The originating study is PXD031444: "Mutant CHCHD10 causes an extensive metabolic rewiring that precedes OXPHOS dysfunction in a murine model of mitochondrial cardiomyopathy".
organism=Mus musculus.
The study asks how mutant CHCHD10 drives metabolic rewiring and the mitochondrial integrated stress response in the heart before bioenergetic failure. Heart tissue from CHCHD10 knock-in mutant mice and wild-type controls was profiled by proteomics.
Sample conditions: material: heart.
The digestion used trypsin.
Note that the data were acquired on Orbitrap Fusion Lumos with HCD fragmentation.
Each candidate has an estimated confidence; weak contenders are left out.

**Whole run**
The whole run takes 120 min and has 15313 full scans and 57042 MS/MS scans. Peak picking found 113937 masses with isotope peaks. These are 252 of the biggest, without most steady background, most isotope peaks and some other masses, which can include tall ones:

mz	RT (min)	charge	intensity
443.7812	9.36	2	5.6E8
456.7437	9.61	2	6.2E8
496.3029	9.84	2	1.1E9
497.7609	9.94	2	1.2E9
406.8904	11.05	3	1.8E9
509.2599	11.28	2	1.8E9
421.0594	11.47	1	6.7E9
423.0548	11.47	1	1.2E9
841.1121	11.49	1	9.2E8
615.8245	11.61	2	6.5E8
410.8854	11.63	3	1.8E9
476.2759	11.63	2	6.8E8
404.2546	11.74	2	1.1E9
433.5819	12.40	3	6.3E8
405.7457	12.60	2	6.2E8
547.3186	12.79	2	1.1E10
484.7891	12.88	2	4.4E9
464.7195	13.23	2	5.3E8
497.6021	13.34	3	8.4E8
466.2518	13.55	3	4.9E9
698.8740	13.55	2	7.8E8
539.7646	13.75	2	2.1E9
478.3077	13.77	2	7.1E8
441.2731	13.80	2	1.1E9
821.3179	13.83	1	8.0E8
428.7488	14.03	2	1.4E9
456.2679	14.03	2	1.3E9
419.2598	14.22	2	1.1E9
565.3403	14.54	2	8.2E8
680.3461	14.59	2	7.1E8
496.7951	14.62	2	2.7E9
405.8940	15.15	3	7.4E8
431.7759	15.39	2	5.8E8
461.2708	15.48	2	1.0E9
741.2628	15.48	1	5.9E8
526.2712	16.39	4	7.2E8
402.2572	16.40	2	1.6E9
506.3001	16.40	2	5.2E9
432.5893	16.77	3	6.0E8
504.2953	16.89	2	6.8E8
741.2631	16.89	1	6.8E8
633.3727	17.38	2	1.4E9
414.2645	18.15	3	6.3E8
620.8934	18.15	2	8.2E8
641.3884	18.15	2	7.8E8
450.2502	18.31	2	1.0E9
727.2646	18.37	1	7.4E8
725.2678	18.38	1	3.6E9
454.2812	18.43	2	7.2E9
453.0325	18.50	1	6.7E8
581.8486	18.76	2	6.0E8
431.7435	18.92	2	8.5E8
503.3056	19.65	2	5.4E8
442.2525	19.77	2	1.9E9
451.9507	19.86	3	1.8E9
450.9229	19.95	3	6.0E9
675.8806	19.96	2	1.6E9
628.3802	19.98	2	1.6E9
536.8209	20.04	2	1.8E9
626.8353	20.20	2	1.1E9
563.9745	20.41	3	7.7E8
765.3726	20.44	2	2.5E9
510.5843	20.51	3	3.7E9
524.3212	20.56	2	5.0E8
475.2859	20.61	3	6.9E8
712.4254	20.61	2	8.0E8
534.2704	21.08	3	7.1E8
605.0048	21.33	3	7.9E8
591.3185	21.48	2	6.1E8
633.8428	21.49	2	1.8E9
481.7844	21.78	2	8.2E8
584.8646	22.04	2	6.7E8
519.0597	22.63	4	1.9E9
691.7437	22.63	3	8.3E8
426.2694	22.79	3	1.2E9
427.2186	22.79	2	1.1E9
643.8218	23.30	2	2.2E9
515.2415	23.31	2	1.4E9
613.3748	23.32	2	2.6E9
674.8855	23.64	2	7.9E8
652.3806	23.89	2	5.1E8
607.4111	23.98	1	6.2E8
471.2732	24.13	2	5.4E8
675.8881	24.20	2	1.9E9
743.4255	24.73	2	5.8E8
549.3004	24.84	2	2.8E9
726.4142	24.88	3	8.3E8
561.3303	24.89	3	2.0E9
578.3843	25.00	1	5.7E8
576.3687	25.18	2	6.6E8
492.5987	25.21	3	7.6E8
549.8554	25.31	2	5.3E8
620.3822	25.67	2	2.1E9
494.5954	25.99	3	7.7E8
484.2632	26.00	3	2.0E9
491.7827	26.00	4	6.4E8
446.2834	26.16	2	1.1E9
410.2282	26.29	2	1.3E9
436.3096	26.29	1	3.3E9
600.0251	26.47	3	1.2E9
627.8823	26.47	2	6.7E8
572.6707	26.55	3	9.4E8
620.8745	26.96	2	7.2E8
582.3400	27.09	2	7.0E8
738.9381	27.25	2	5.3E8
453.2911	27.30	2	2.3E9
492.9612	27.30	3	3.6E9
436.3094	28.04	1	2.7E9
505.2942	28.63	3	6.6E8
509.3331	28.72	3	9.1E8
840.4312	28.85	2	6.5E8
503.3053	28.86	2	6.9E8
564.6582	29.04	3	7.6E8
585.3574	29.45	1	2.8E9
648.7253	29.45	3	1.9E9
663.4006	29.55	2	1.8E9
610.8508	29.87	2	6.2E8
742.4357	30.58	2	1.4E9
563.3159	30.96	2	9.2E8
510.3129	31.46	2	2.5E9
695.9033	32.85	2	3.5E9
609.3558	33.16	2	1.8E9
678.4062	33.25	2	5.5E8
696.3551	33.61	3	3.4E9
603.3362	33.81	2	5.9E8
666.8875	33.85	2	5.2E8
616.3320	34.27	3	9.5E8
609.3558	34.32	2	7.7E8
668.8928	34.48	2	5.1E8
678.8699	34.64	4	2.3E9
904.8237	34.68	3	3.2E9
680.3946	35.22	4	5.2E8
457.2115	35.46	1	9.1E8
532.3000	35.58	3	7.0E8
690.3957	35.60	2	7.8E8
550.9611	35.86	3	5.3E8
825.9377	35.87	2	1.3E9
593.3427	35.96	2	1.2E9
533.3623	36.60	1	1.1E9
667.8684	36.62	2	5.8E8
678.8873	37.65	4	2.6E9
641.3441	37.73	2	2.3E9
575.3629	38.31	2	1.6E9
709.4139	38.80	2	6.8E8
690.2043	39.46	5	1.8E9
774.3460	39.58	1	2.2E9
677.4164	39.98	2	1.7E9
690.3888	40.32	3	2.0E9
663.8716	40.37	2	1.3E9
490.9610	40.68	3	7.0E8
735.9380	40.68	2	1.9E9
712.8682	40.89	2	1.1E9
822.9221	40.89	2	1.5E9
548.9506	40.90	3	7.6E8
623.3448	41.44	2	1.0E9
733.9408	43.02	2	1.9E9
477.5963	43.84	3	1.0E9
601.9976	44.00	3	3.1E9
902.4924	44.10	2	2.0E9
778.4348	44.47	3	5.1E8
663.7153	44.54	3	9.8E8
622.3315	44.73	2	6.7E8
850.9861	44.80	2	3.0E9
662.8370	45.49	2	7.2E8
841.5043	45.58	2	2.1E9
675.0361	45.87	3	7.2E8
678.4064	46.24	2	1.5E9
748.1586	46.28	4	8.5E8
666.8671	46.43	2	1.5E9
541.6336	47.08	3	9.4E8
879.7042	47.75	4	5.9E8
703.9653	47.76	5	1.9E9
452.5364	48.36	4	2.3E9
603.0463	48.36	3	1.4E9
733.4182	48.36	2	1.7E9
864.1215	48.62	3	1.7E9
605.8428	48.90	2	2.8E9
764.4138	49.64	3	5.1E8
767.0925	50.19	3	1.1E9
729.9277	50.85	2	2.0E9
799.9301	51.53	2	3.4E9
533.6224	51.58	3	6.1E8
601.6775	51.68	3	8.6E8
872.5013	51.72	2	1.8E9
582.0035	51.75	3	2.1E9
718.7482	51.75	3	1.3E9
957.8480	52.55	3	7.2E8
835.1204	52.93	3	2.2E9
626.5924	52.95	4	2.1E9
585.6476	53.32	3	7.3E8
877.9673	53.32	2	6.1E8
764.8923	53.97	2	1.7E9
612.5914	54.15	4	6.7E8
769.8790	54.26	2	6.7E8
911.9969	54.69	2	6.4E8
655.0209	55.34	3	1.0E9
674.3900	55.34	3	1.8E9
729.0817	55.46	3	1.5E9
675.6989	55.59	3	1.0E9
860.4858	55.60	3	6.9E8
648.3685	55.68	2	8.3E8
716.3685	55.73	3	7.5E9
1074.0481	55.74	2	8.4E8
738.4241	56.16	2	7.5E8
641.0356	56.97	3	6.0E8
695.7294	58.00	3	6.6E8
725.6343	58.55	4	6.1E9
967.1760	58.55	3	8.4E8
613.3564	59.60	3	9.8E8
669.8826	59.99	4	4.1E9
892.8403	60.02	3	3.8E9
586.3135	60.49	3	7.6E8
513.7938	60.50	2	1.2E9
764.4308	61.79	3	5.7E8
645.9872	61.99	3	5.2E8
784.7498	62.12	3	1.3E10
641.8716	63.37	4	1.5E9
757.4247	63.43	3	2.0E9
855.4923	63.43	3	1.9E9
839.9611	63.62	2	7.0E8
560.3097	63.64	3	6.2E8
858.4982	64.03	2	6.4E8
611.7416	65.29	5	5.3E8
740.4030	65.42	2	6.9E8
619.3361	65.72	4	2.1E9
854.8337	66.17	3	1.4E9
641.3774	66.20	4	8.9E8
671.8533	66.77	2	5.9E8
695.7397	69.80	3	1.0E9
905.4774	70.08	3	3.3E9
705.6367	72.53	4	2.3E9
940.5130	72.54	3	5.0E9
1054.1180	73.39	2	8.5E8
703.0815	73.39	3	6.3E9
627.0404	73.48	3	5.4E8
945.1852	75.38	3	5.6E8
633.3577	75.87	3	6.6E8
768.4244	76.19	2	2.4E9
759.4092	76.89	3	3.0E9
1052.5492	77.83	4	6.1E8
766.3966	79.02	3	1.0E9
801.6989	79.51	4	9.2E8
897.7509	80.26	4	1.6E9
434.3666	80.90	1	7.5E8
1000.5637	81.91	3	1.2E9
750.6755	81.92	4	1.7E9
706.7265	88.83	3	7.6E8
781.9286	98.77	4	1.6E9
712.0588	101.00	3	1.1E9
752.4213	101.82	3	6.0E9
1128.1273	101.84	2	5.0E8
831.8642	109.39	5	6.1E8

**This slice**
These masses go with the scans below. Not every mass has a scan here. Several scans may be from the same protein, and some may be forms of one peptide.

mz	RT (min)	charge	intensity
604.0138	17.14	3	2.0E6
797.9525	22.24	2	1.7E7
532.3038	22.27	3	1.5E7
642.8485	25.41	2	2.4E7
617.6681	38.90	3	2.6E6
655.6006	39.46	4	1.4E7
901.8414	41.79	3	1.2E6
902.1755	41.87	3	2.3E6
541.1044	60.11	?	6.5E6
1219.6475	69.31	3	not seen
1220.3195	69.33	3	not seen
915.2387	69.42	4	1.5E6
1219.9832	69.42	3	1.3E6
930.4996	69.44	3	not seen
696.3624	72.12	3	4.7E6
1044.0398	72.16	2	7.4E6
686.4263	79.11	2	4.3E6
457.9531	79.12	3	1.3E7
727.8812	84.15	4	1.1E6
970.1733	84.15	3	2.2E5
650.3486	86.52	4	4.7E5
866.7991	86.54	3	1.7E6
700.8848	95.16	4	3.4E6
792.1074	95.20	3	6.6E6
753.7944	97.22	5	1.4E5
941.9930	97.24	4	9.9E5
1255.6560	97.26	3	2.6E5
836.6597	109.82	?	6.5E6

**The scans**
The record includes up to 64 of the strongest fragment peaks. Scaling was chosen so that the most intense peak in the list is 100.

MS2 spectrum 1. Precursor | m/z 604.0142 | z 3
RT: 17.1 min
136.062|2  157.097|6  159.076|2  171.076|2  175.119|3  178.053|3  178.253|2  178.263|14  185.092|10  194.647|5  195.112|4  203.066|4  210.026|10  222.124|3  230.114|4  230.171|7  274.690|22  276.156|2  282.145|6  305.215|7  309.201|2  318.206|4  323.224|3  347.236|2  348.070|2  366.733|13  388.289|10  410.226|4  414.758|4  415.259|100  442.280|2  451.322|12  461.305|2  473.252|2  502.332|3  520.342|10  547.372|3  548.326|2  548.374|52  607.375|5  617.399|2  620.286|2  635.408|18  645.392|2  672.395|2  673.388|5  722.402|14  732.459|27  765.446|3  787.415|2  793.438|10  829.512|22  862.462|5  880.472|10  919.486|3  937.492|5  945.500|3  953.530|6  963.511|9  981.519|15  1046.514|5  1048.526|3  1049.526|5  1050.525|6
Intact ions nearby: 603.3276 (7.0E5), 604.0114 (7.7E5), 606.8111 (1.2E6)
ID: SK(tmtpro)SDASTPPSPK(tmtpro)
Match confidence: confident
From: Calnexin (Canx, P35564)
Labelled peaks: 157.097 (int. PS-CO), 159.076 (int. AS), 185.092 (int. PS), 195.112 (int. PP), 203.066 (int. SD), 274.690 (y2²⁺), 282.145 (int. PPS), 305.215 (whole tag), 309.201 (y3-H2O²⁺), 318.206 (y3²⁺), 366.733 (y4²⁺), 415.259 (y5²⁺), 451.322 (y1), 502.332 (b2-H2O), 520.342 (b2), 548.374 (y2), 607.375 (b3), 617.399 (y3-H2O), 635.408 (y3), 722.402 (b4), 732.459 (y4), 765.446 (a5), 793.438 (b5), 829.512 (y5), 862.462 (b6-H2O), 880.472 (b6), 953.530 (a7), 963.511 (b7-H2O), 981.519 (b7)

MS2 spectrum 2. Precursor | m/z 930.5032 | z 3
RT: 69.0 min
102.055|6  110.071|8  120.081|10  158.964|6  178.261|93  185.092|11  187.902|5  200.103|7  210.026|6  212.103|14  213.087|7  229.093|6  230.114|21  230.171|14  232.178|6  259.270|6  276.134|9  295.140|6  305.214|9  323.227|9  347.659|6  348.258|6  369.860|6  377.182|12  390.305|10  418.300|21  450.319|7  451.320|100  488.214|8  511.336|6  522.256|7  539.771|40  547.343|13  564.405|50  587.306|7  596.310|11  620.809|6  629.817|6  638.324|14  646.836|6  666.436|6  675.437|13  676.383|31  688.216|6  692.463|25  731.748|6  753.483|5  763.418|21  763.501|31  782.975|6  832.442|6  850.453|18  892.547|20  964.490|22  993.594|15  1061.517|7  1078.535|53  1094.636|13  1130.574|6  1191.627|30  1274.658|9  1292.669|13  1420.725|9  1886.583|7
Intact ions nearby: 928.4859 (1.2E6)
ID: (tmtpro)-LEESSNNLTQFQTTEAQLK(tmtpro)
Match confidence: confident
From: Dystonin (Dst, Q91ZU6)
Labelled peaks: 102.055 (imm. E), 120.081 (imm. F), 200.103 (int. AQ), 212.103 (int. TQ-H2O), 229.093 (int. NN), 230.114 (int. TQ), 276.134 (int. QF), 305.214 (whole tag), 377.182 (int. TQF), 390.305 (a1), 418.300 (b1), 451.320 (y1), 547.343 (b2), 564.405 (y2), 675.437 (y3-NH3), 676.383 (b3), 692.463 (y3), 763.418 (b4), 763.501 (y4), 832.442 (b5-H2O), 850.453 (b5), 892.547 (y5), 964.490 (b6), 993.594 (y6), 1061.517 (b7-NH3), 1078.535 (b7), 1094.636 (y7), 1191.627 (b8), 1274.658 (b9-H2O), 1292.669 (b9), 1420.725 (b10)

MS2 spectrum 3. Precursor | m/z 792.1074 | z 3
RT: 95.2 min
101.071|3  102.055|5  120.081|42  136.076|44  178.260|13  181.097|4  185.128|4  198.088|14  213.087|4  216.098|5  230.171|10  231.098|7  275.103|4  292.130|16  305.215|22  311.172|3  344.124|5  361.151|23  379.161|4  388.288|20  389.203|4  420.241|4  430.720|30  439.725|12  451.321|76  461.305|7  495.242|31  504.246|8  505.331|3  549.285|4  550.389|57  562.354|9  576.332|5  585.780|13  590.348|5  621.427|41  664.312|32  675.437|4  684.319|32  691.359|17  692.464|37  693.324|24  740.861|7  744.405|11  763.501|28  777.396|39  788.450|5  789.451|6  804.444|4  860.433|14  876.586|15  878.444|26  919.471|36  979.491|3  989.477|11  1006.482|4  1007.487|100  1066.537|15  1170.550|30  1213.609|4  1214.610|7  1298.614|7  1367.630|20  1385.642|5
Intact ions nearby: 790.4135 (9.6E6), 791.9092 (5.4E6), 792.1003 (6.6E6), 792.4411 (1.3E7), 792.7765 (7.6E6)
ID: (tmtpro)-DEDITEYQSILAAAVK(tmtpro)
Match confidence: confident
From: Glutathione S-transferase kappa 1 (Gstk1, Q9DCM2)
Labelled peaks: 101.071 (imm. Q), 102.055 (imm. E), 136.076 (imm. Y), 185.128 (int. LA), 198.088 (int. QS-H2O), 213.087 (int. TE-H2O), 216.098 (int. QS), 231.098 (int. TE), 292.130 (int. YQ), 305.215 (whole tag), 361.151 (int. YQS-H2O), 379.161 (int. YQS), 420.241 (b1), 451.321 (y1), 549.285 (b2), 550.389 (y2), 621.427 (y3), 664.312 (b3), 675.437 (y4-NH3), 692.464 (y4), 763.501 (y5), 777.396 (b4), 860.433 (b5-H2O), 876.586 (y6), 878.444 (b5), 979.491 (a6), 989.477 (b6-H2O), 1007.487 (b6), 1170.550 (b7), 1298.614 (b8), 1367.630 (b9-H2O), 1385.642 (b9)

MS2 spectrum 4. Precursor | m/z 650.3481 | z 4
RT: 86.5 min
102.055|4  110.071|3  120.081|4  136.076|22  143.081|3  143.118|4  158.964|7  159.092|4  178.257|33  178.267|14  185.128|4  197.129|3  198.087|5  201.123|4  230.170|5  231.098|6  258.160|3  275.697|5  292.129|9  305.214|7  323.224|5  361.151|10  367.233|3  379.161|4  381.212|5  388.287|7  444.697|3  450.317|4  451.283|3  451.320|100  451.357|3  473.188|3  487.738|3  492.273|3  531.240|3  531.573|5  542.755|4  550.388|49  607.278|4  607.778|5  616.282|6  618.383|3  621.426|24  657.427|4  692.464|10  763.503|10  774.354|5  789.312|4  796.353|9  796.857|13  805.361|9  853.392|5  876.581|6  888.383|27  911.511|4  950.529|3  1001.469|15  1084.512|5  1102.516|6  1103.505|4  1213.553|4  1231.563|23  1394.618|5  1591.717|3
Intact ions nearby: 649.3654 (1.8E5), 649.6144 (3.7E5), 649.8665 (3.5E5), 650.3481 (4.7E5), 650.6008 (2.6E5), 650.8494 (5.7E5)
Relative to scan 3, the neutral mass is about 224.06 Da heavier. Shared peaks include that scan's y1, y2, y3, y4, y5 and y6. Shifted by that mass: that scan's b3 to 888.383 (b7 here), b4 to 1001.469 (b8 here), b5 to 1102.516 (b9 here), b6 to 1231.563 (b10 here), b7 to 1394.618 (b11 here).
ID: VWSRDEDITEYQSILAAAVK(tmtpro)
Match confidence: confident
From: Glutathione S-transferase kappa 1 (Gstk1, Q9DCM2)
Labelled peaks: 102.055 (imm. E), 136.076 (imm. Y), 143.081 (int. AA), 159.092 (imm. W), 185.128 (int. LA), 201.123 (int. SI), 231.098 (int. TE), 258.160 (a2), 275.697 (y2²⁺), 292.129 (int. YQ), 305.214 (whole tag), 361.151 (int. YQS-H2O), 379.161 (int. YQS), 444.697 (b7²⁺), 451.320 (y1), 473.188 (int. DEDI), 542.755 (b9-H2O²⁺), 550.388 (y2), 607.278 (b10-H2O²⁺), 607.778 (b10-NH3²⁺), 616.282 (b10²⁺), 621.426 (y3), 692.464 (y4), 763.503 (y5), 796.353 (b13-H2O²⁺), 796.857 (b13-NH3²⁺), 805.361 (b13²⁺), 853.392 (b14-NH3²⁺), 876.581 (y6), 888.383 (b7), 1001.469 (b8), 1084.512 (b9-H2O), 1102.516 (b9), 1213.553 (b10-H2O), 1231.563 (b10), 1394.618 (b11), 1591.717 (b13-H2O)

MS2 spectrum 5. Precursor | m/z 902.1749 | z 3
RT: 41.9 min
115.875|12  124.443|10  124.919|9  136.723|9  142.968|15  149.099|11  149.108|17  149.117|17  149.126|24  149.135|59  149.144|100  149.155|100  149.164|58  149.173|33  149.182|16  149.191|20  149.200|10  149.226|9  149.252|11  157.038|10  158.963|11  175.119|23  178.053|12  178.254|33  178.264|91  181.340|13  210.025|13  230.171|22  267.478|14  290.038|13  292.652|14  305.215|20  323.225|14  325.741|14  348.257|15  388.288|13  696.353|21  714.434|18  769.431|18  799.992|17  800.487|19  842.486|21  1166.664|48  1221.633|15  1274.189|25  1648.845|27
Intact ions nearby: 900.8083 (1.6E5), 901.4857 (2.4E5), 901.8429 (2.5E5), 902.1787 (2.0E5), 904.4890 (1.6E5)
ID: (tmtpro)-DGNGQITDK(tmtpro)PVQQAQVQIR selected as M+1
Match confidence: likely
From: Desmoglein-2 (Dsg2, O55111), if the peptide is right
Labelled peaks: 175.119 (y1), 305.215 (whole tag), 714.434 (y6), 769.431 (b9²⁺), 799.992 (y11²⁺), 800.487 (y11²⁺+i), 842.486 (y7), 1166.664 (y10)

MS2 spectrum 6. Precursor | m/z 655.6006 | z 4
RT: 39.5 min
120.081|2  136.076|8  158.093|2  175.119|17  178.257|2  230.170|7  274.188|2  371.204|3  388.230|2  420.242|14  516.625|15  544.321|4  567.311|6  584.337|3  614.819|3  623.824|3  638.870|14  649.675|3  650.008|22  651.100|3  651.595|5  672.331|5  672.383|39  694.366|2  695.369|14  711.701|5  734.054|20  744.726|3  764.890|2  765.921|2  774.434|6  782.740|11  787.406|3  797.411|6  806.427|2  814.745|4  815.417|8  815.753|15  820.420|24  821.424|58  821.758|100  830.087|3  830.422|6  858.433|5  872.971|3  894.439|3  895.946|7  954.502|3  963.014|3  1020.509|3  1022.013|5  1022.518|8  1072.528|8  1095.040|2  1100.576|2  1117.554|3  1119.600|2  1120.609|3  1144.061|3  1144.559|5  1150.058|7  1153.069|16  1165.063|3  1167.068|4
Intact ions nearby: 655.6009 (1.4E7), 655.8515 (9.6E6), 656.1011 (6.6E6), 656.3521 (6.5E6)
ID: (tmtpro)-DFQYVDRDGK(tmtpro)DQGVNVR
Match confidence: confident
From: Epsin-1 (Epn1, Q80VP1)
Labelled peaks: 120.081 (imm. F), 136.076 (imm. Y), 158.093 (y1-NH3), 175.119 (y1), 274.188 (y2), 371.204 (y3-NH3), 388.230 (y3), 420.242 (b1), 516.625 (y11³⁺), 544.321 (y5), 567.311 (b2), 614.819 (b7²⁺), 638.870 (y9²⁺), 650.008 (b11³⁺), 651.100 (parent-H2O⁴⁺), 672.331 (b8²⁺), 672.383 (y6), 695.369 (b3), 711.701 (b13³⁺), 734.054 (y16³⁺), 744.726 (b14³⁺), 765.921 (y11-NH3²⁺), 774.434 (y11²⁺), 782.740 (b15³⁺), 787.406 (y7), 815.753 (b16³⁺), 858.433 (b4), 872.971 (y13-NH3²⁺), 954.502 (y14-NH3²⁺), 963.014 (y14²⁺), 1072.528 (b6), 1100.576 (y16²⁺)

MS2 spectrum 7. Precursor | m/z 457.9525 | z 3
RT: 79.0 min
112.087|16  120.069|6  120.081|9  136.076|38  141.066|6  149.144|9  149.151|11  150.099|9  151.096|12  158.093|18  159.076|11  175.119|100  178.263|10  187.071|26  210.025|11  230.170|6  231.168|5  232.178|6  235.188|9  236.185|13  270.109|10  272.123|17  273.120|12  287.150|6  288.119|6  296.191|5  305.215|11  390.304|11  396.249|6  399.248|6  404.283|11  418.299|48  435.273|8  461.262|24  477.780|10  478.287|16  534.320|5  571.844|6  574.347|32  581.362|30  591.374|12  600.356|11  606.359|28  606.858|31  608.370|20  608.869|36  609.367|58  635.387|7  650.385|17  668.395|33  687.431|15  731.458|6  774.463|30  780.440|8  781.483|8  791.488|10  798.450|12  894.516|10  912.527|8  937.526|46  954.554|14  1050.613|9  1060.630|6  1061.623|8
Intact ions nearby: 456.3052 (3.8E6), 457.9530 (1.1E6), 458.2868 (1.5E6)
ID: (tmtpro)-LYSLLFRR
Match confidence: confident
From: Cytochrome b-c1 complex subunit 9 (Uqcr10, Q8R1I1)
Labelled peaks: 112.087 (imm. R-NH3), 120.081 (imm. F), 136.076 (imm. Y), 158.093 (y1-NH3), 175.119 (y1), 296.191 (y4²⁺), 305.215 (whole tag), 390.304 (a1), 396.249 (y6²⁺), 418.299 (b1), 461.262 (y3-NH3), 477.780 (y7²⁺), 478.287 (y3), 574.347 (y4-NH3), 581.362 (b2), 591.374 (y4), 650.385 (b3-H2O), 668.395 (b3), 687.431 (y5-NH3), 774.463 (y6-NH3), 781.483 (b4), 791.488 (y6), 937.526 (y7-NH3), 954.554 (y7)

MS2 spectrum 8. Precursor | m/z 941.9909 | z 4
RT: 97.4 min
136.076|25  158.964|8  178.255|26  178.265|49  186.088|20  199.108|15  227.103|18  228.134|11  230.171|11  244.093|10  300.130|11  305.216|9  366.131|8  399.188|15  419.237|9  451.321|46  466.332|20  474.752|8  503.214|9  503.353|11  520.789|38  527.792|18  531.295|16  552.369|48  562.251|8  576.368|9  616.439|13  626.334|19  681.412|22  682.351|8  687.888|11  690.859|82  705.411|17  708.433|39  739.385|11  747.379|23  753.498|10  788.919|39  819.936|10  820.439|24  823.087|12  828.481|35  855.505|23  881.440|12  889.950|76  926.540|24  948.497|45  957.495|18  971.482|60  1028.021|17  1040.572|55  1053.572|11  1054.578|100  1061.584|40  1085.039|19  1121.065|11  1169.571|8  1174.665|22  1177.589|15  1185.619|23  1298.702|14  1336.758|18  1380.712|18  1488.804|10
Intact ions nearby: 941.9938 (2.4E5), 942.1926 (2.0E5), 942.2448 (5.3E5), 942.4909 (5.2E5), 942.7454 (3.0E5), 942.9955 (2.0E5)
ID: (tmtpro)-VVLHDGDPNEPVSDYINANIIMPEFETK(tmtpro)
Match confidence: confident
From: Tyrosine-protein phosphatase non-receptor type 11 (Ptpn11, P35235)
Labelled peaks: 136.076 (imm. Y), 186.088 (int. NA), 199.108 (int. EP-CO), 227.103 (int. EP), 228.134 (int. IN), 244.093 (int. NE), 300.130 (int. NAN), 305.216 (whole tag), 366.131 (int. SDY), 399.188 (int. PVSD), 451.321 (y1), 503.214 (int. PEFE), 503.353 (b2), 520.789 (b7²⁺), 527.792 (y6²⁺), 552.369 (y2), 562.251 (int. PVSDY), 616.439 (b3), 626.334 (b9²⁺), 681.412 (y3), 682.351 (b10-NH3²⁺), 690.859 (b10²⁺), 739.385 (b11²⁺), 753.498 (b4), 788.919 (b12²⁺), 828.481 (y4), 881.440 (b14-NH3²⁺), 889.950 (b14²⁺), 971.482 (b15²⁺), 1028.021 (b16²⁺), 1040.572 (b7), 1054.578 (y6), 1085.039 (b17²⁺), 1177.589 (b19²⁺), 1185.619 (y7), 1298.702 (y8), 1380.712 (b10)

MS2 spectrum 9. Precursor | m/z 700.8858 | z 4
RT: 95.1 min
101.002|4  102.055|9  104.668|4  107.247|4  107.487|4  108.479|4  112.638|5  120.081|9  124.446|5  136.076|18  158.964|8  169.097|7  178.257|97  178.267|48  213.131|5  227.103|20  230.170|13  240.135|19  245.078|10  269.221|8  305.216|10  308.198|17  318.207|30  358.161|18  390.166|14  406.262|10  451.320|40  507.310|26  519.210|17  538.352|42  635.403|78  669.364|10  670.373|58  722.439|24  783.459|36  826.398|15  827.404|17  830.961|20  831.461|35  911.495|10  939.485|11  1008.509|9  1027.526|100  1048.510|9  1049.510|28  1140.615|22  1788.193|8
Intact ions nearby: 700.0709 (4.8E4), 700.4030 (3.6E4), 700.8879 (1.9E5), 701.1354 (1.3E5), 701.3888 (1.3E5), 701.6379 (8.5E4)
ID: (tmtpro)-TTYLEDLPPLPEYELSPSK(tmtpro)
Match confidence: confident
From: G-rich sequence factor 1 (Grsf1, Q8C5Q4)
Labelled peaks: 102.055 (imm. E), 136.076 (imm. Y), 227.103 (int. PE), 245.078 (int. ED), 305.216 (whole tag), 308.198 (int. LPP), 318.207 (y3²⁺), 358.161 (int. LED), 390.166 (int. PEY), 406.262 (b1), 451.320 (y1), 507.310 (b2), 519.210 (int. PEYE), 538.352 (y2), 635.403 (y3), 670.373 (b3), 722.439 (y4), 783.459 (b4), 830.961 (y12²⁺), 831.461 (y12²⁺+i), 1027.526 (b6), 1140.615 (b7)

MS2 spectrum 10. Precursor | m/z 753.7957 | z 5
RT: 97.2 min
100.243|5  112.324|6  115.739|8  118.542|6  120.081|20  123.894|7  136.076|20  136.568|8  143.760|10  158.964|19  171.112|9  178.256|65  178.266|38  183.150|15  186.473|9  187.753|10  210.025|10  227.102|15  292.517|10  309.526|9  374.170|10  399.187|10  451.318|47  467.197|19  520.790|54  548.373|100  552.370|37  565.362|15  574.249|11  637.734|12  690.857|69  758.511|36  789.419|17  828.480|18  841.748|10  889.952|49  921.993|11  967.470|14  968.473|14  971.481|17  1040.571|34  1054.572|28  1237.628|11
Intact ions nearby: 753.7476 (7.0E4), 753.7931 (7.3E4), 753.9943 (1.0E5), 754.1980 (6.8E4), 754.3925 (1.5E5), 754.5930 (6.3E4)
Same neutral mass as scan 8, in a different charge state and at about the same time. Shared peaks include that scan's b7²⁺, b10²⁺, b14²⁺, b15²⁺, y1, y2, y4 and y6.
ID: (tmtpro)-VVLHDGDPNEPVSDYINANIIMPEFETK(tmtpro)
Match confidence: probable
From: Tyrosine-protein phosphatase non-receptor type 11 (Ptpn11, P35235)
Labelled peaks: 120.081 (imm. F), 136.076 (imm. Y), 227.102 (int. EP), 374.170 (int. PEF), 399.187 (int. PVSD), 451.318 (y1), 520.790 (b7²⁺), 552.370 (y2), 690.857 (b10²⁺), 828.480 (y4), 889.952 (b14²⁺), 971.481 (b15²⁺), 1040.571 (b7), 1054.572 (y6)

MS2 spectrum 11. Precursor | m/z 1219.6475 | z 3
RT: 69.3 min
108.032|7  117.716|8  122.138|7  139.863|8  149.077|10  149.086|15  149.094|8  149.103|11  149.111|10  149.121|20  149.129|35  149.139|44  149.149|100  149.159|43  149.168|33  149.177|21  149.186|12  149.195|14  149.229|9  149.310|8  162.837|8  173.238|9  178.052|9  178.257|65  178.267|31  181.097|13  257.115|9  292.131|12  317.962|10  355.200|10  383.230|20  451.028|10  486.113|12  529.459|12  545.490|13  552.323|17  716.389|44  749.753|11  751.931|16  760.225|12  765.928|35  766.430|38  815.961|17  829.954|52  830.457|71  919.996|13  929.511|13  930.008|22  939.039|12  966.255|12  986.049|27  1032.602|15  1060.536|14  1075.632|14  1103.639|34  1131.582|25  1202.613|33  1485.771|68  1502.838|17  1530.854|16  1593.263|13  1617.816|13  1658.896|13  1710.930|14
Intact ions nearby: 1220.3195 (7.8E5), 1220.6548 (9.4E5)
ID: (tmtpro)-ERESILAPSSGVQPTLAMPSVAAGGQNVTVTER
Match confidence: probable
From: Desmoglein-2 (Dsg2, O55111)
Labelled peaks: 355.200 (int. PSVA), 383.230 (int. PTLA), 552.323 (b7²⁺), 716.389 (b11²⁺), 765.928 (b12²⁺), 766.430 (b12²⁺+i), 829.954 (b13²⁺), 830.457 (b13²⁺+i), 919.996 (b15-H2O²⁺), 1032.602 (b6), 1060.536 (y10), 1103.639 (b7), 1131.582 (y11), 1202.613 (y12), 1485.771 (y15), 1530.854 (b12), 1658.896 (b13)

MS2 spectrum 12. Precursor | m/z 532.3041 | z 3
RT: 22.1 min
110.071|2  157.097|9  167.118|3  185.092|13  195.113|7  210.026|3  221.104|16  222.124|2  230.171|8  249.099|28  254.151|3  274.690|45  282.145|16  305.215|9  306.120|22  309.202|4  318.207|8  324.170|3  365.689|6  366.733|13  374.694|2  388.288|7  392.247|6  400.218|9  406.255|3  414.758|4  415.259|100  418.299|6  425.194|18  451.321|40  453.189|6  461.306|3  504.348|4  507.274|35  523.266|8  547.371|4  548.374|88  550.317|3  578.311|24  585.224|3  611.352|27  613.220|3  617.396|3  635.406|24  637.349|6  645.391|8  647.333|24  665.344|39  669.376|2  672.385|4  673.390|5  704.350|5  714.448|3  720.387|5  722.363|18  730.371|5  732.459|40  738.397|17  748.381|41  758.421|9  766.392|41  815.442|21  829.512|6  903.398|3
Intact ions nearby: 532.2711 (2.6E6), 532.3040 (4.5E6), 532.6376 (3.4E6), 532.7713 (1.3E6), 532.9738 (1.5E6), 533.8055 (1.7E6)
Compared with scan 1, this peptide measures about 215.13 Da lighter. Shared peaks include scan 1's y2, y2²⁺, y3, y3²⁺, y4, y4²⁺, y5 and y5²⁺. Shifted by that mass: that scan's b3 to 392.247 (b1 here), b4 to 507.274 (b2 here), b5 to 578.311 (b3 here), b6 to 665.344 (b4 here), b7 to 766.392 (b5 here).
ID: (tmtpro)-SDASTPPSPK(tmtpro)
Match confidence: confident
From: Calnexin (Canx, P35564)
Labelled peaks: 157.097 (int. PS-CO), 167.118 (int. PP-CO), 185.092 (int. PS), 195.113 (int. PP), 274.690 (y2²⁺), 282.145 (int. PPS), 305.215 (whole tag), 309.202 (y3-H2O²⁺), 318.207 (y3²⁺), 366.733 (y4²⁺), 392.247 (b1), 406.255 (y5-H2O²⁺), 415.259 (y5²⁺), 451.321 (y1), 507.274 (b2), 548.374 (y2), 550.317 (a3), 578.311 (b3), 617.396 (y3-H2O), 635.406 (y3), 637.349 (a4), 647.333 (b4-H2O), 665.344 (b4), 714.448 (y4-H2O), 732.459 (y4), 738.397 (a5), 748.381 (b5-H2O), 766.392 (b5), 829.512 (y5)

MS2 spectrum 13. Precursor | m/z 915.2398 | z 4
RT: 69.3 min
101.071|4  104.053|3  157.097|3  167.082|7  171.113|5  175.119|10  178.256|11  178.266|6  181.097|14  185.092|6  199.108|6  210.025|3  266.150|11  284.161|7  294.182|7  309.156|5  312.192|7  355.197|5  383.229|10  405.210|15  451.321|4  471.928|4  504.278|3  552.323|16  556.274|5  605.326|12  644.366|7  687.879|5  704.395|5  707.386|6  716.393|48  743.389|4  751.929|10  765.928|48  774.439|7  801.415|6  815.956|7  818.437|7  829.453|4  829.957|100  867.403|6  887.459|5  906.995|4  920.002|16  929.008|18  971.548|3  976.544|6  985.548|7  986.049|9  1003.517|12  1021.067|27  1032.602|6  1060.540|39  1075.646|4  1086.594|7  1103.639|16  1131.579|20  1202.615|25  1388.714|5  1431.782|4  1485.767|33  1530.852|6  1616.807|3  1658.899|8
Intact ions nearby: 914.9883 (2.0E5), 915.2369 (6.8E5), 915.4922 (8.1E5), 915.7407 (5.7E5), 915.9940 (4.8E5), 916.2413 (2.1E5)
ID: (tmtpro)-ERESILAPSSGVQPTLAMPSVAAGGQNVTVTER selected as M+1
Match confidence: confident
From: Desmoglein-2 (Dsg2, O55111)
Labelled peaks: 101.071 (imm. Q), 104.053 (imm. M), 157.097 (int. GV), 167.082 (int. PS-H2O), 171.113 (int. VA), 175.119 (y1), 181.097 (int. PT-H2O), 185.092 (int. PS), 199.108 (int. PT), 266.150 (int. PSV-H2O), 284.161 (int. PSV), 294.182 (int. PTL-H2O), 312.192 (int. PTL), 355.197 (int. PSVA), 383.229 (int. PTLA), 405.210 (y3), 504.278 (y4), 552.323 (b7²⁺), 556.274 (int. PSSGVQ), 605.326 (y5), 644.366 (b9²⁺), 687.879 (b10²⁺), 704.395 (y6), 707.386 (b11-H2O²⁺), 716.393 (b11²⁺), 743.389 (y15²⁺), 765.928 (b12²⁺), 801.415 (y7-NH3), 818.437 (y7), 829.957 (b13²⁺), 920.002 (b15-H2O²⁺), 929.008 (b15²⁺), 976.544 (b16-H2O²⁺), 985.548 (b16²⁺), 986.049 (b16²⁺+i), 1003.517 (y9), 1021.067 (b17²⁺), 1032.602 (b6), 1060.540 (y10), 1075.646 (a7), 1086.594 (b18²⁺), 1103.639 (b7), 1131.579 (y11), 1202.615 (y12), 1388.714 (y14), 1431.782 (b11), 1485.767 (y15), 1530.852 (b12), 1616.807 (y16), 1658.899 (b13)

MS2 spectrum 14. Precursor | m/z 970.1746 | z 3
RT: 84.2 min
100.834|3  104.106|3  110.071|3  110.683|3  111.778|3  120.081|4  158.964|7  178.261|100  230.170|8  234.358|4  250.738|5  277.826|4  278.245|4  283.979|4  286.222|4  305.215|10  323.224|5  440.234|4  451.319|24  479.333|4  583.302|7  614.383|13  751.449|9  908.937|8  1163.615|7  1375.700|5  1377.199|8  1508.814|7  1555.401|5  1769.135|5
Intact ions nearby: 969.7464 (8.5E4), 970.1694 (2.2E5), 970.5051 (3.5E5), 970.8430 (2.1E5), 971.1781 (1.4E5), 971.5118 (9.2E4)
ID: (tmtpro)-YDVGGGERFDSLTDLVEHYK(tmtpro)
Match confidence: probable
From: Tyrosine-protein phosphatase non-receptor type 11 (Ptpn11, P35235)
Labelled peaks: 110.071 (imm. H), 120.081 (imm. F), 305.215 (whole tag), 451.319 (y1), 583.302 (b2), 614.383 (y2), 751.449 (y3), 908.937 (b14²⁺), 1163.615 (y18²⁺), 1508.814 (y10)

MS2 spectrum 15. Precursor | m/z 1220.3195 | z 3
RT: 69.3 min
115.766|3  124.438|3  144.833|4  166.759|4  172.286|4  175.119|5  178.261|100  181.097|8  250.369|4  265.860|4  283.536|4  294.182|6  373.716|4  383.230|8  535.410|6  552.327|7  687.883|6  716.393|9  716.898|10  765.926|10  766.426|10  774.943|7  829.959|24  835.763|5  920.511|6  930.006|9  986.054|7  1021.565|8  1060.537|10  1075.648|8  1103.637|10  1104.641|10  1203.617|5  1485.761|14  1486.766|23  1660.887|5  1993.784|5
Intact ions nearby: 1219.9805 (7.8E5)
ID: (tmtpro)-ERESILAPSSGVQPTLAMPSVAAGGQNVTVTER selected as M+2
Match confidence: probable
From: Desmoglein-2 (Dsg2, O55111)
Labelled peaks: 175.119 (y1), 383.230 (int. PTLA), 552.327 (b7²⁺), 687.883 (b10²⁺), 716.393 (b11²⁺), 716.898 (b11²⁺+i), 765.926 (b12²⁺), 766.426 (b12²⁺+i), 829.959 (b13²⁺), 1060.537 (y10), 1075.648 (a7), 1103.637 (b7), 1104.641 (b7+i), 1485.761 (y15), 1486.766 (y15+i)

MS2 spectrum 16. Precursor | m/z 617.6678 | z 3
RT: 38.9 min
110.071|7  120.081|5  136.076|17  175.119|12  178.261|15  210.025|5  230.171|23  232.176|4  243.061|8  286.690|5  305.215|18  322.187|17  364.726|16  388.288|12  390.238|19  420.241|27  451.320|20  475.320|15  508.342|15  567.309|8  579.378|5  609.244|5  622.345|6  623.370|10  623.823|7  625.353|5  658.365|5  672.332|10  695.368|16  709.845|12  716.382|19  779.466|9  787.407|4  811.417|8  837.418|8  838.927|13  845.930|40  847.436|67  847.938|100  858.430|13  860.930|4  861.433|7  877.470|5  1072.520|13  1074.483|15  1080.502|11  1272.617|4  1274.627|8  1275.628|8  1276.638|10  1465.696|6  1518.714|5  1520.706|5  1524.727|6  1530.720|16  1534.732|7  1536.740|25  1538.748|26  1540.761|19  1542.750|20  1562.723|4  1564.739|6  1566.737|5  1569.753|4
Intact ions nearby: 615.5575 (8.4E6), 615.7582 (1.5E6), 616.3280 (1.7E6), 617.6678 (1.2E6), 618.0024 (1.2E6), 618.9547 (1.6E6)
Against scan 6, this peptide measures about 768.39 Da lighter. Recurring here: that scan's b1, b2, b3, b4, b6 and b8²⁺. Shifted by that mass, divided by the ion's charge: that scan's y11²⁺ to 390.238 (y4²⁺ here), y16²⁺ to 716.382 (y9²⁺ here).
ID: (tmtpro)-DFQYVDRDGK(tmtpro)
Match confidence: confident
From: Epsin-1 (Epn1, Q80VP1)
Labelled peaks: 120.081 (imm. F), 136.076 (imm. Y), 305.215 (whole tag), 390.238 (y4²⁺), 420.241 (b1), 451.320 (y1), 508.342 (y2), 567.309 (b2), 623.370 (y3), 672.332 (b8²⁺), 695.368 (b3), 716.382 (y9²⁺), 779.466 (y4), 858.430 (b4), 877.470 (y5-NH3), 1072.520 (b6)

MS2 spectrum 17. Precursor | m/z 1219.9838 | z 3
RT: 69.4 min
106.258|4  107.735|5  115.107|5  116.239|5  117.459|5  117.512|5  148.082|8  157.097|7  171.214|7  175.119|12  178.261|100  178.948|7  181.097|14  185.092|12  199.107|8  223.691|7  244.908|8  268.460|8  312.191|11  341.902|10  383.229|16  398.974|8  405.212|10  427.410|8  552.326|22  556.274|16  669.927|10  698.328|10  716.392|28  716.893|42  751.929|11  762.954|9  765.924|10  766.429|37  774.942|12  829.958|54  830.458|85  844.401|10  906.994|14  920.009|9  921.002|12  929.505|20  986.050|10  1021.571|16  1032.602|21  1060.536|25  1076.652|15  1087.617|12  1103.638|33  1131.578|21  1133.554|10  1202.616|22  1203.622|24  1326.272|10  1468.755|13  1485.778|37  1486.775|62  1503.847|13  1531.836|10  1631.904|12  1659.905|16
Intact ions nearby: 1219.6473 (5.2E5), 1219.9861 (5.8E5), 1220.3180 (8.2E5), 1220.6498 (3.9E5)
Relative to scan 11, the neutral mass is about 1.01 Da heavier. The peaks in common include that scan's b7, b7²⁺, b11²⁺, b12²⁺, y10, y11, y12 and y15. Moved by the same mass, divided by the ion's charge: that scan's b13 to 1659.905, b13²⁺ to 830.458.
ID: (tmtpro)-ERESILAPSSGVQ(deam)PTLAMPSVAAGGQNVTVTER
Match confidence: possible
Lower-ranked matches: (tmtpro)-ERESILAPSSGVQPTLAMPSVAAGGQNVTVTER selected as M+1, unlikely
From: Desmoglein-2 (Dsg2, O55111), if the peptide is right
Labelled peaks, taking the likeliest candidate: 175.119 (y1), 312.191 (int. PTL), 383.229 (int. PTLA), 405.212 (y3), 552.326 (b7²⁺), 716.392 (b11²⁺), 716.893 (b11²⁺+i), 765.924 (b12²⁺), 830.458 (b13²⁺), 921.002 (b15-NH3²⁺), 929.505 (b15²⁺), 986.050 (b16²⁺), 1021.571 (b17²⁺), 1032.602 (b6), 1060.536 (y10), 1103.638 (b7), 1131.578 (y11), 1202.616 (y12), 1203.622 (y12+i), 1468.755 (y15-NH3), 1485.778 (y15), 1486.775 (y15+i), 1631.904 (a13), 1659.905 (b13)

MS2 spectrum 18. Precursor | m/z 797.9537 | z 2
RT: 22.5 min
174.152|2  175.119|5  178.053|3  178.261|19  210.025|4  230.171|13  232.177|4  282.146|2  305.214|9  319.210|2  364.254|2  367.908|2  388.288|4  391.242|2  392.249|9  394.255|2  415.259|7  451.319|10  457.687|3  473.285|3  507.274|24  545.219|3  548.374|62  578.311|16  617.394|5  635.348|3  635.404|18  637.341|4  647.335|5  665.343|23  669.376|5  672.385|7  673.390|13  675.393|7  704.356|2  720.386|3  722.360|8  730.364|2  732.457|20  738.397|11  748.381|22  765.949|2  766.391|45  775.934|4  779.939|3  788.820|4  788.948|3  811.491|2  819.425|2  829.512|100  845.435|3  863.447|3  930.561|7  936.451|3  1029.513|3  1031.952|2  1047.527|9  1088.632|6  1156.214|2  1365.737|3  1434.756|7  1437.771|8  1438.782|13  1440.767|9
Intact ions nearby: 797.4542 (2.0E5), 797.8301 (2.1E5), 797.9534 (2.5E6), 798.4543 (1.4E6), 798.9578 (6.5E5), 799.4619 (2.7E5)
The same neutral mass as scan 12, at another charge and at about the same time. Shared peaks include that scan's b4, b5, y1, y2, y3, y4, y5 and y5²⁺.
ID: (tmtpro)-SDASTPPSPK(tmtpro)
Match confidence: confident
From: Calnexin (Canx, P35564)
Labelled peaks: 282.146 (int. PPS), 305.214 (whole tag), 364.254 (a1), 392.249 (b1), 415.259 (y5²⁺), 451.319 (y1), 507.274 (b2), 548.374 (y2), 578.311 (b3), 617.394 (y3-H2O), 635.404 (y3), 647.335 (b4-H2O), 665.343 (b4), 732.457 (y4), 738.397 (a5), 748.381 (b5-H2O), 766.391 (b5), 788.948 (parent-H2O²⁺), 829.512 (y5), 845.435 (b6-H2O), 863.447 (b6), 930.561 (y6), 1029.513 (b8-H2O), 1047.527 (b8), 1088.632 (y8)

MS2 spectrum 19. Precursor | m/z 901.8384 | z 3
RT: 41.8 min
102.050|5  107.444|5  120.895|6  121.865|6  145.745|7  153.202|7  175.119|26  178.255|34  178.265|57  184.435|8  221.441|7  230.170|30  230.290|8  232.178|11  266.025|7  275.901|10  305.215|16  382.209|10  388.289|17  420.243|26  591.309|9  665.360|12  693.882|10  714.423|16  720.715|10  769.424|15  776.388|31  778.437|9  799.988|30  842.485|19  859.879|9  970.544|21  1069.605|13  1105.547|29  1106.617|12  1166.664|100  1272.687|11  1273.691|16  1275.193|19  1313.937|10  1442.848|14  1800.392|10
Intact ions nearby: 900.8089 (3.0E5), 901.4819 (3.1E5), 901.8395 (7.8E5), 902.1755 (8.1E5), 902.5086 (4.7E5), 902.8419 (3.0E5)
ID: (tmtpro)-DGNGQITDK(tmtpro)PVQQAQVQIR
Match confidence: confident
From: Desmoglein-2 (Dsg2, O55111)
Labelled peaks: 175.119 (y1), 305.215 (whole tag), 420.243 (b1), 591.309 (b3), 714.423 (y6), 769.424 (b9²⁺), 776.388 (b5), 799.988 (y11²⁺), 842.485 (y7), 970.544 (y8), 1069.605 (y9), 1105.547 (b8), 1166.664 (y10)

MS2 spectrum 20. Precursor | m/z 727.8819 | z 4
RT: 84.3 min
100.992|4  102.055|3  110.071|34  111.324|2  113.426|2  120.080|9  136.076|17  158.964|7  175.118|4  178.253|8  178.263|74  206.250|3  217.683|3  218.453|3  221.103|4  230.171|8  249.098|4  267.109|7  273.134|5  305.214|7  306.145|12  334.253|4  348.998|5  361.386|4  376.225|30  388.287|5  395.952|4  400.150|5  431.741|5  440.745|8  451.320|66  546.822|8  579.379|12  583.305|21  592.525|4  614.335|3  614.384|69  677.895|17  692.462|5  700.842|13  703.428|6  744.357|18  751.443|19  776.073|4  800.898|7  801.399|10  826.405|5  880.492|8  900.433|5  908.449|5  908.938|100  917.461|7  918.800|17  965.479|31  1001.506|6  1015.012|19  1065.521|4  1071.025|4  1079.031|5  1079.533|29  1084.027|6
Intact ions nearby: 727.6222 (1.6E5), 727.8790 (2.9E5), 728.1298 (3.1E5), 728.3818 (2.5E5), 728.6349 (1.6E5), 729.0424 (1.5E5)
The same neutral mass as scan 14, in a different charge state and at about the same time. The peaks in common include scan 14's b2, b14²⁺, y1, y2 and y3.
ID: (tmtpro)-YDVGGGERFDSLTDLVEHYK(tmtpro)
Match confidence: confident
From: Tyrosine-protein phosphatase non-receptor type 11 (Ptpn11, P35235)
Labelled peaks: 102.055 (imm. E), 110.071 (imm. H), 120.080 (imm. F), 136.076 (imm. Y), 249.098 (int. EH-H2O), 267.109 (int. EH), 305.214 (whole tag), 376.225 (y3²⁺), 431.741 (y4-H2O²⁺), 440.745 (y4²⁺), 451.320 (y1), 546.822 (y6²⁺), 583.305 (b2), 614.384 (y2), 700.842 (b10²⁺), 744.357 (b11²⁺), 751.443 (y3), 776.073 (y18³⁺), 800.898 (b12²⁺), 801.399 (b12²⁺+i), 880.492 (y4), 908.938 (b14²⁺), 965.479 (b15²⁺), 1015.012 (b16²⁺), 1071.025 (b17-NH3²⁺), 1079.533 (b17²⁺)

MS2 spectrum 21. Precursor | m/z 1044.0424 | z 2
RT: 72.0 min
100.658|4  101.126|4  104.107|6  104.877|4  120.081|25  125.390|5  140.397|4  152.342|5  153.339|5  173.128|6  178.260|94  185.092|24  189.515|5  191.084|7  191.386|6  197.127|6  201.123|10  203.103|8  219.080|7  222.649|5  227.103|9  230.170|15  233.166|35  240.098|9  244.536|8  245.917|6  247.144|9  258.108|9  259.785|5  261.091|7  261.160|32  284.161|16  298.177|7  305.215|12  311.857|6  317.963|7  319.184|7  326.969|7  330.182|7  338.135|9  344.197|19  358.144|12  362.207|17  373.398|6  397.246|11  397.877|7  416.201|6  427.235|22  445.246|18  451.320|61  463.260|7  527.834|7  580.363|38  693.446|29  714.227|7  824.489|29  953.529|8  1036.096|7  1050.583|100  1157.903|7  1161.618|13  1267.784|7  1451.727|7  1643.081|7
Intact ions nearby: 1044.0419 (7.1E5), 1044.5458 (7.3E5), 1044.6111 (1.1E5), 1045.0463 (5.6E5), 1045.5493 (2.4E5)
ID: FLTTVSMEQPEMLEK(tmtpro)
Match confidence: confident
From: Glutathione S-transferase kappa 1 (Gstk1, Q9DCM2)
Labelled peaks: 120.081 (imm. F), 173.128 (int. TV-CO), 185.092 (int. TT-H2O), 191.084 (int. SM-CO), 201.123 (int. TV), 203.103 (int. TT), 219.080 (int. SM), 227.103 (int. PE), 233.166 (a2), 240.098 (int. EQ-H2O), 258.108 (int. EQ), 261.091 (int. ME), 261.160 (b2), 305.215 (whole tag), 344.197 (b3-H2O), 358.144 (int. PEM), 362.207 (b3), 445.246 (b4-H2O), 451.320 (y1), 463.260 (b4), 580.363 (y2), 693.446 (y3), 824.489 (y4), 953.529 (y5), 1050.583 (y6), 1161.618 (y7-NH3)

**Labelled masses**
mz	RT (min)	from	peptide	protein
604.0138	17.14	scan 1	SK(tmtpro)SDASTPPSPK(tmtpro)	Canx
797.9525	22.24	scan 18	(tmtpro)-SDASTPPSPK(tmtpro)	Canx
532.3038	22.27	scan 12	(tmtpro)-SDASTPPSPK(tmtpro)	Canx
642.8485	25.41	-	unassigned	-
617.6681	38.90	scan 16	(tmtpro)-DFQYVDRDGK(tmtpro)	Epn1
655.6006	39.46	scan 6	(tmtpro)-DFQYVDRDGK(tmtpro)DQGVNVR	Epn1
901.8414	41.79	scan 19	(tmtpro)-DGNGQITDK(tmtpro)PVQQAQVQIR	Dsg2
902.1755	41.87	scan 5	(tmtpro)-DGNGQITDK(tmtpro)PVQQAQVQIR selected as M+1 (uncertain)	Dsg2, if the peptide is right
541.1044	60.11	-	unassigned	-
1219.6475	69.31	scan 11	(tmtpro)-ERESILAPSSGVQPTLAMPSVAAGGQNVTVTER	Dsg2
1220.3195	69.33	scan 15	(tmtpro)-ERESILAPSSGVQPTLAMPSVAAGGQNVTVTER selected as M+2	Dsg2
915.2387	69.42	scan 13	(tmtpro)-ERESILAPSSGVQPTLAMPSVAAGGQNVTVTER selected as M+1	Dsg2
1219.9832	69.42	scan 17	(tmtpro)-ERESILAPSSGVQ(deam)PTLAMPSVAAGGQNVTVTER (uncertain)	Dsg2, if the peptide is right
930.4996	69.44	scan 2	(tmtpro)-LEESSNNLTQFQTTEAQLK(tmtpro)	Dst
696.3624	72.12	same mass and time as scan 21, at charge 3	FLTTVSMEQPEMLEK(tmtpro)	Gstk1
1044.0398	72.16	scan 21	FLTTVSMEQPEMLEK(tmtpro)	Gstk1
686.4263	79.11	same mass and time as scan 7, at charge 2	(tmtpro)-LYSLLFRR	Uqcr10
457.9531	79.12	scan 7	(tmtpro)-LYSLLFRR	Uqcr10
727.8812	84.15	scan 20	(tmtpro)-YDVGGGERFDSLTDLVEHYK(tmtpro)	Ptpn11
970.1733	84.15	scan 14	(tmtpro)-YDVGGGERFDSLTDLVEHYK(tmtpro)	Ptpn11
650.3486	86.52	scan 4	VWSRDEDITEYQSILAAAVK(tmtpro)	Gstk1
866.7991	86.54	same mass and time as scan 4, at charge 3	VWSRDEDITEYQSILAAAVK(tmtpro)	Gstk1
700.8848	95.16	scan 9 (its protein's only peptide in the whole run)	(tmtpro)-TTYLEDLPPLPEYELSPSK(tmtpro)	Grsf1 (rests on one peptide)
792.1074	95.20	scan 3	(tmtpro)-DEDITEYQSILAAAVK(tmtpro)	Gstk1
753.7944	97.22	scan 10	(tmtpro)-VVLHDGDPNEPVSDYINANIIMPEFETK(tmtpro)	Ptpn11
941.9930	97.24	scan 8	(tmtpro)-VVLHDGDPNEPVSDYINANIIMPEFETK(tmtpro)	Ptpn11
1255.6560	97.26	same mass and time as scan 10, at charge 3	(tmtpro)-VVLHDGDPNEPVSDYINANIIMPEFETK(tmtpro)	Ptpn11
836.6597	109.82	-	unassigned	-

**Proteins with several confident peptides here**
- Scans 1, 12 and 18: 2 peptides of Calnexin (Canx, P35564). These scans cover residues 47-58 of its 591 residues.
- Scans 3, 4 and 21: 3 peptides of Glutathione S-transferase kappa 1 (Gstk1, Q9DCM2). These scans cover residues 102-116 and 125-144 of its 226 residues.
- Scans 6 and 16: 2 peptides of Epsin-1 (Epn1, Q80VP1). These scans cover residues 108-124 of its 575 residues.
- Scans 8, 10, 14 and 20: 2 peptides of Tyrosine-protein phosphatase non-receptor type 11 (Ptpn11, P35235). These scans cover residues 179-198 and 290-317 of its 593 residues.
- Scans 11, 13, 15 and 19: 2 peptides of Desmoglein-2 (Dsg2, O55111). These scans cover residues 248-266 and 1021-1053 of its 1122 residues. Scans 5 and 17 may belong here too.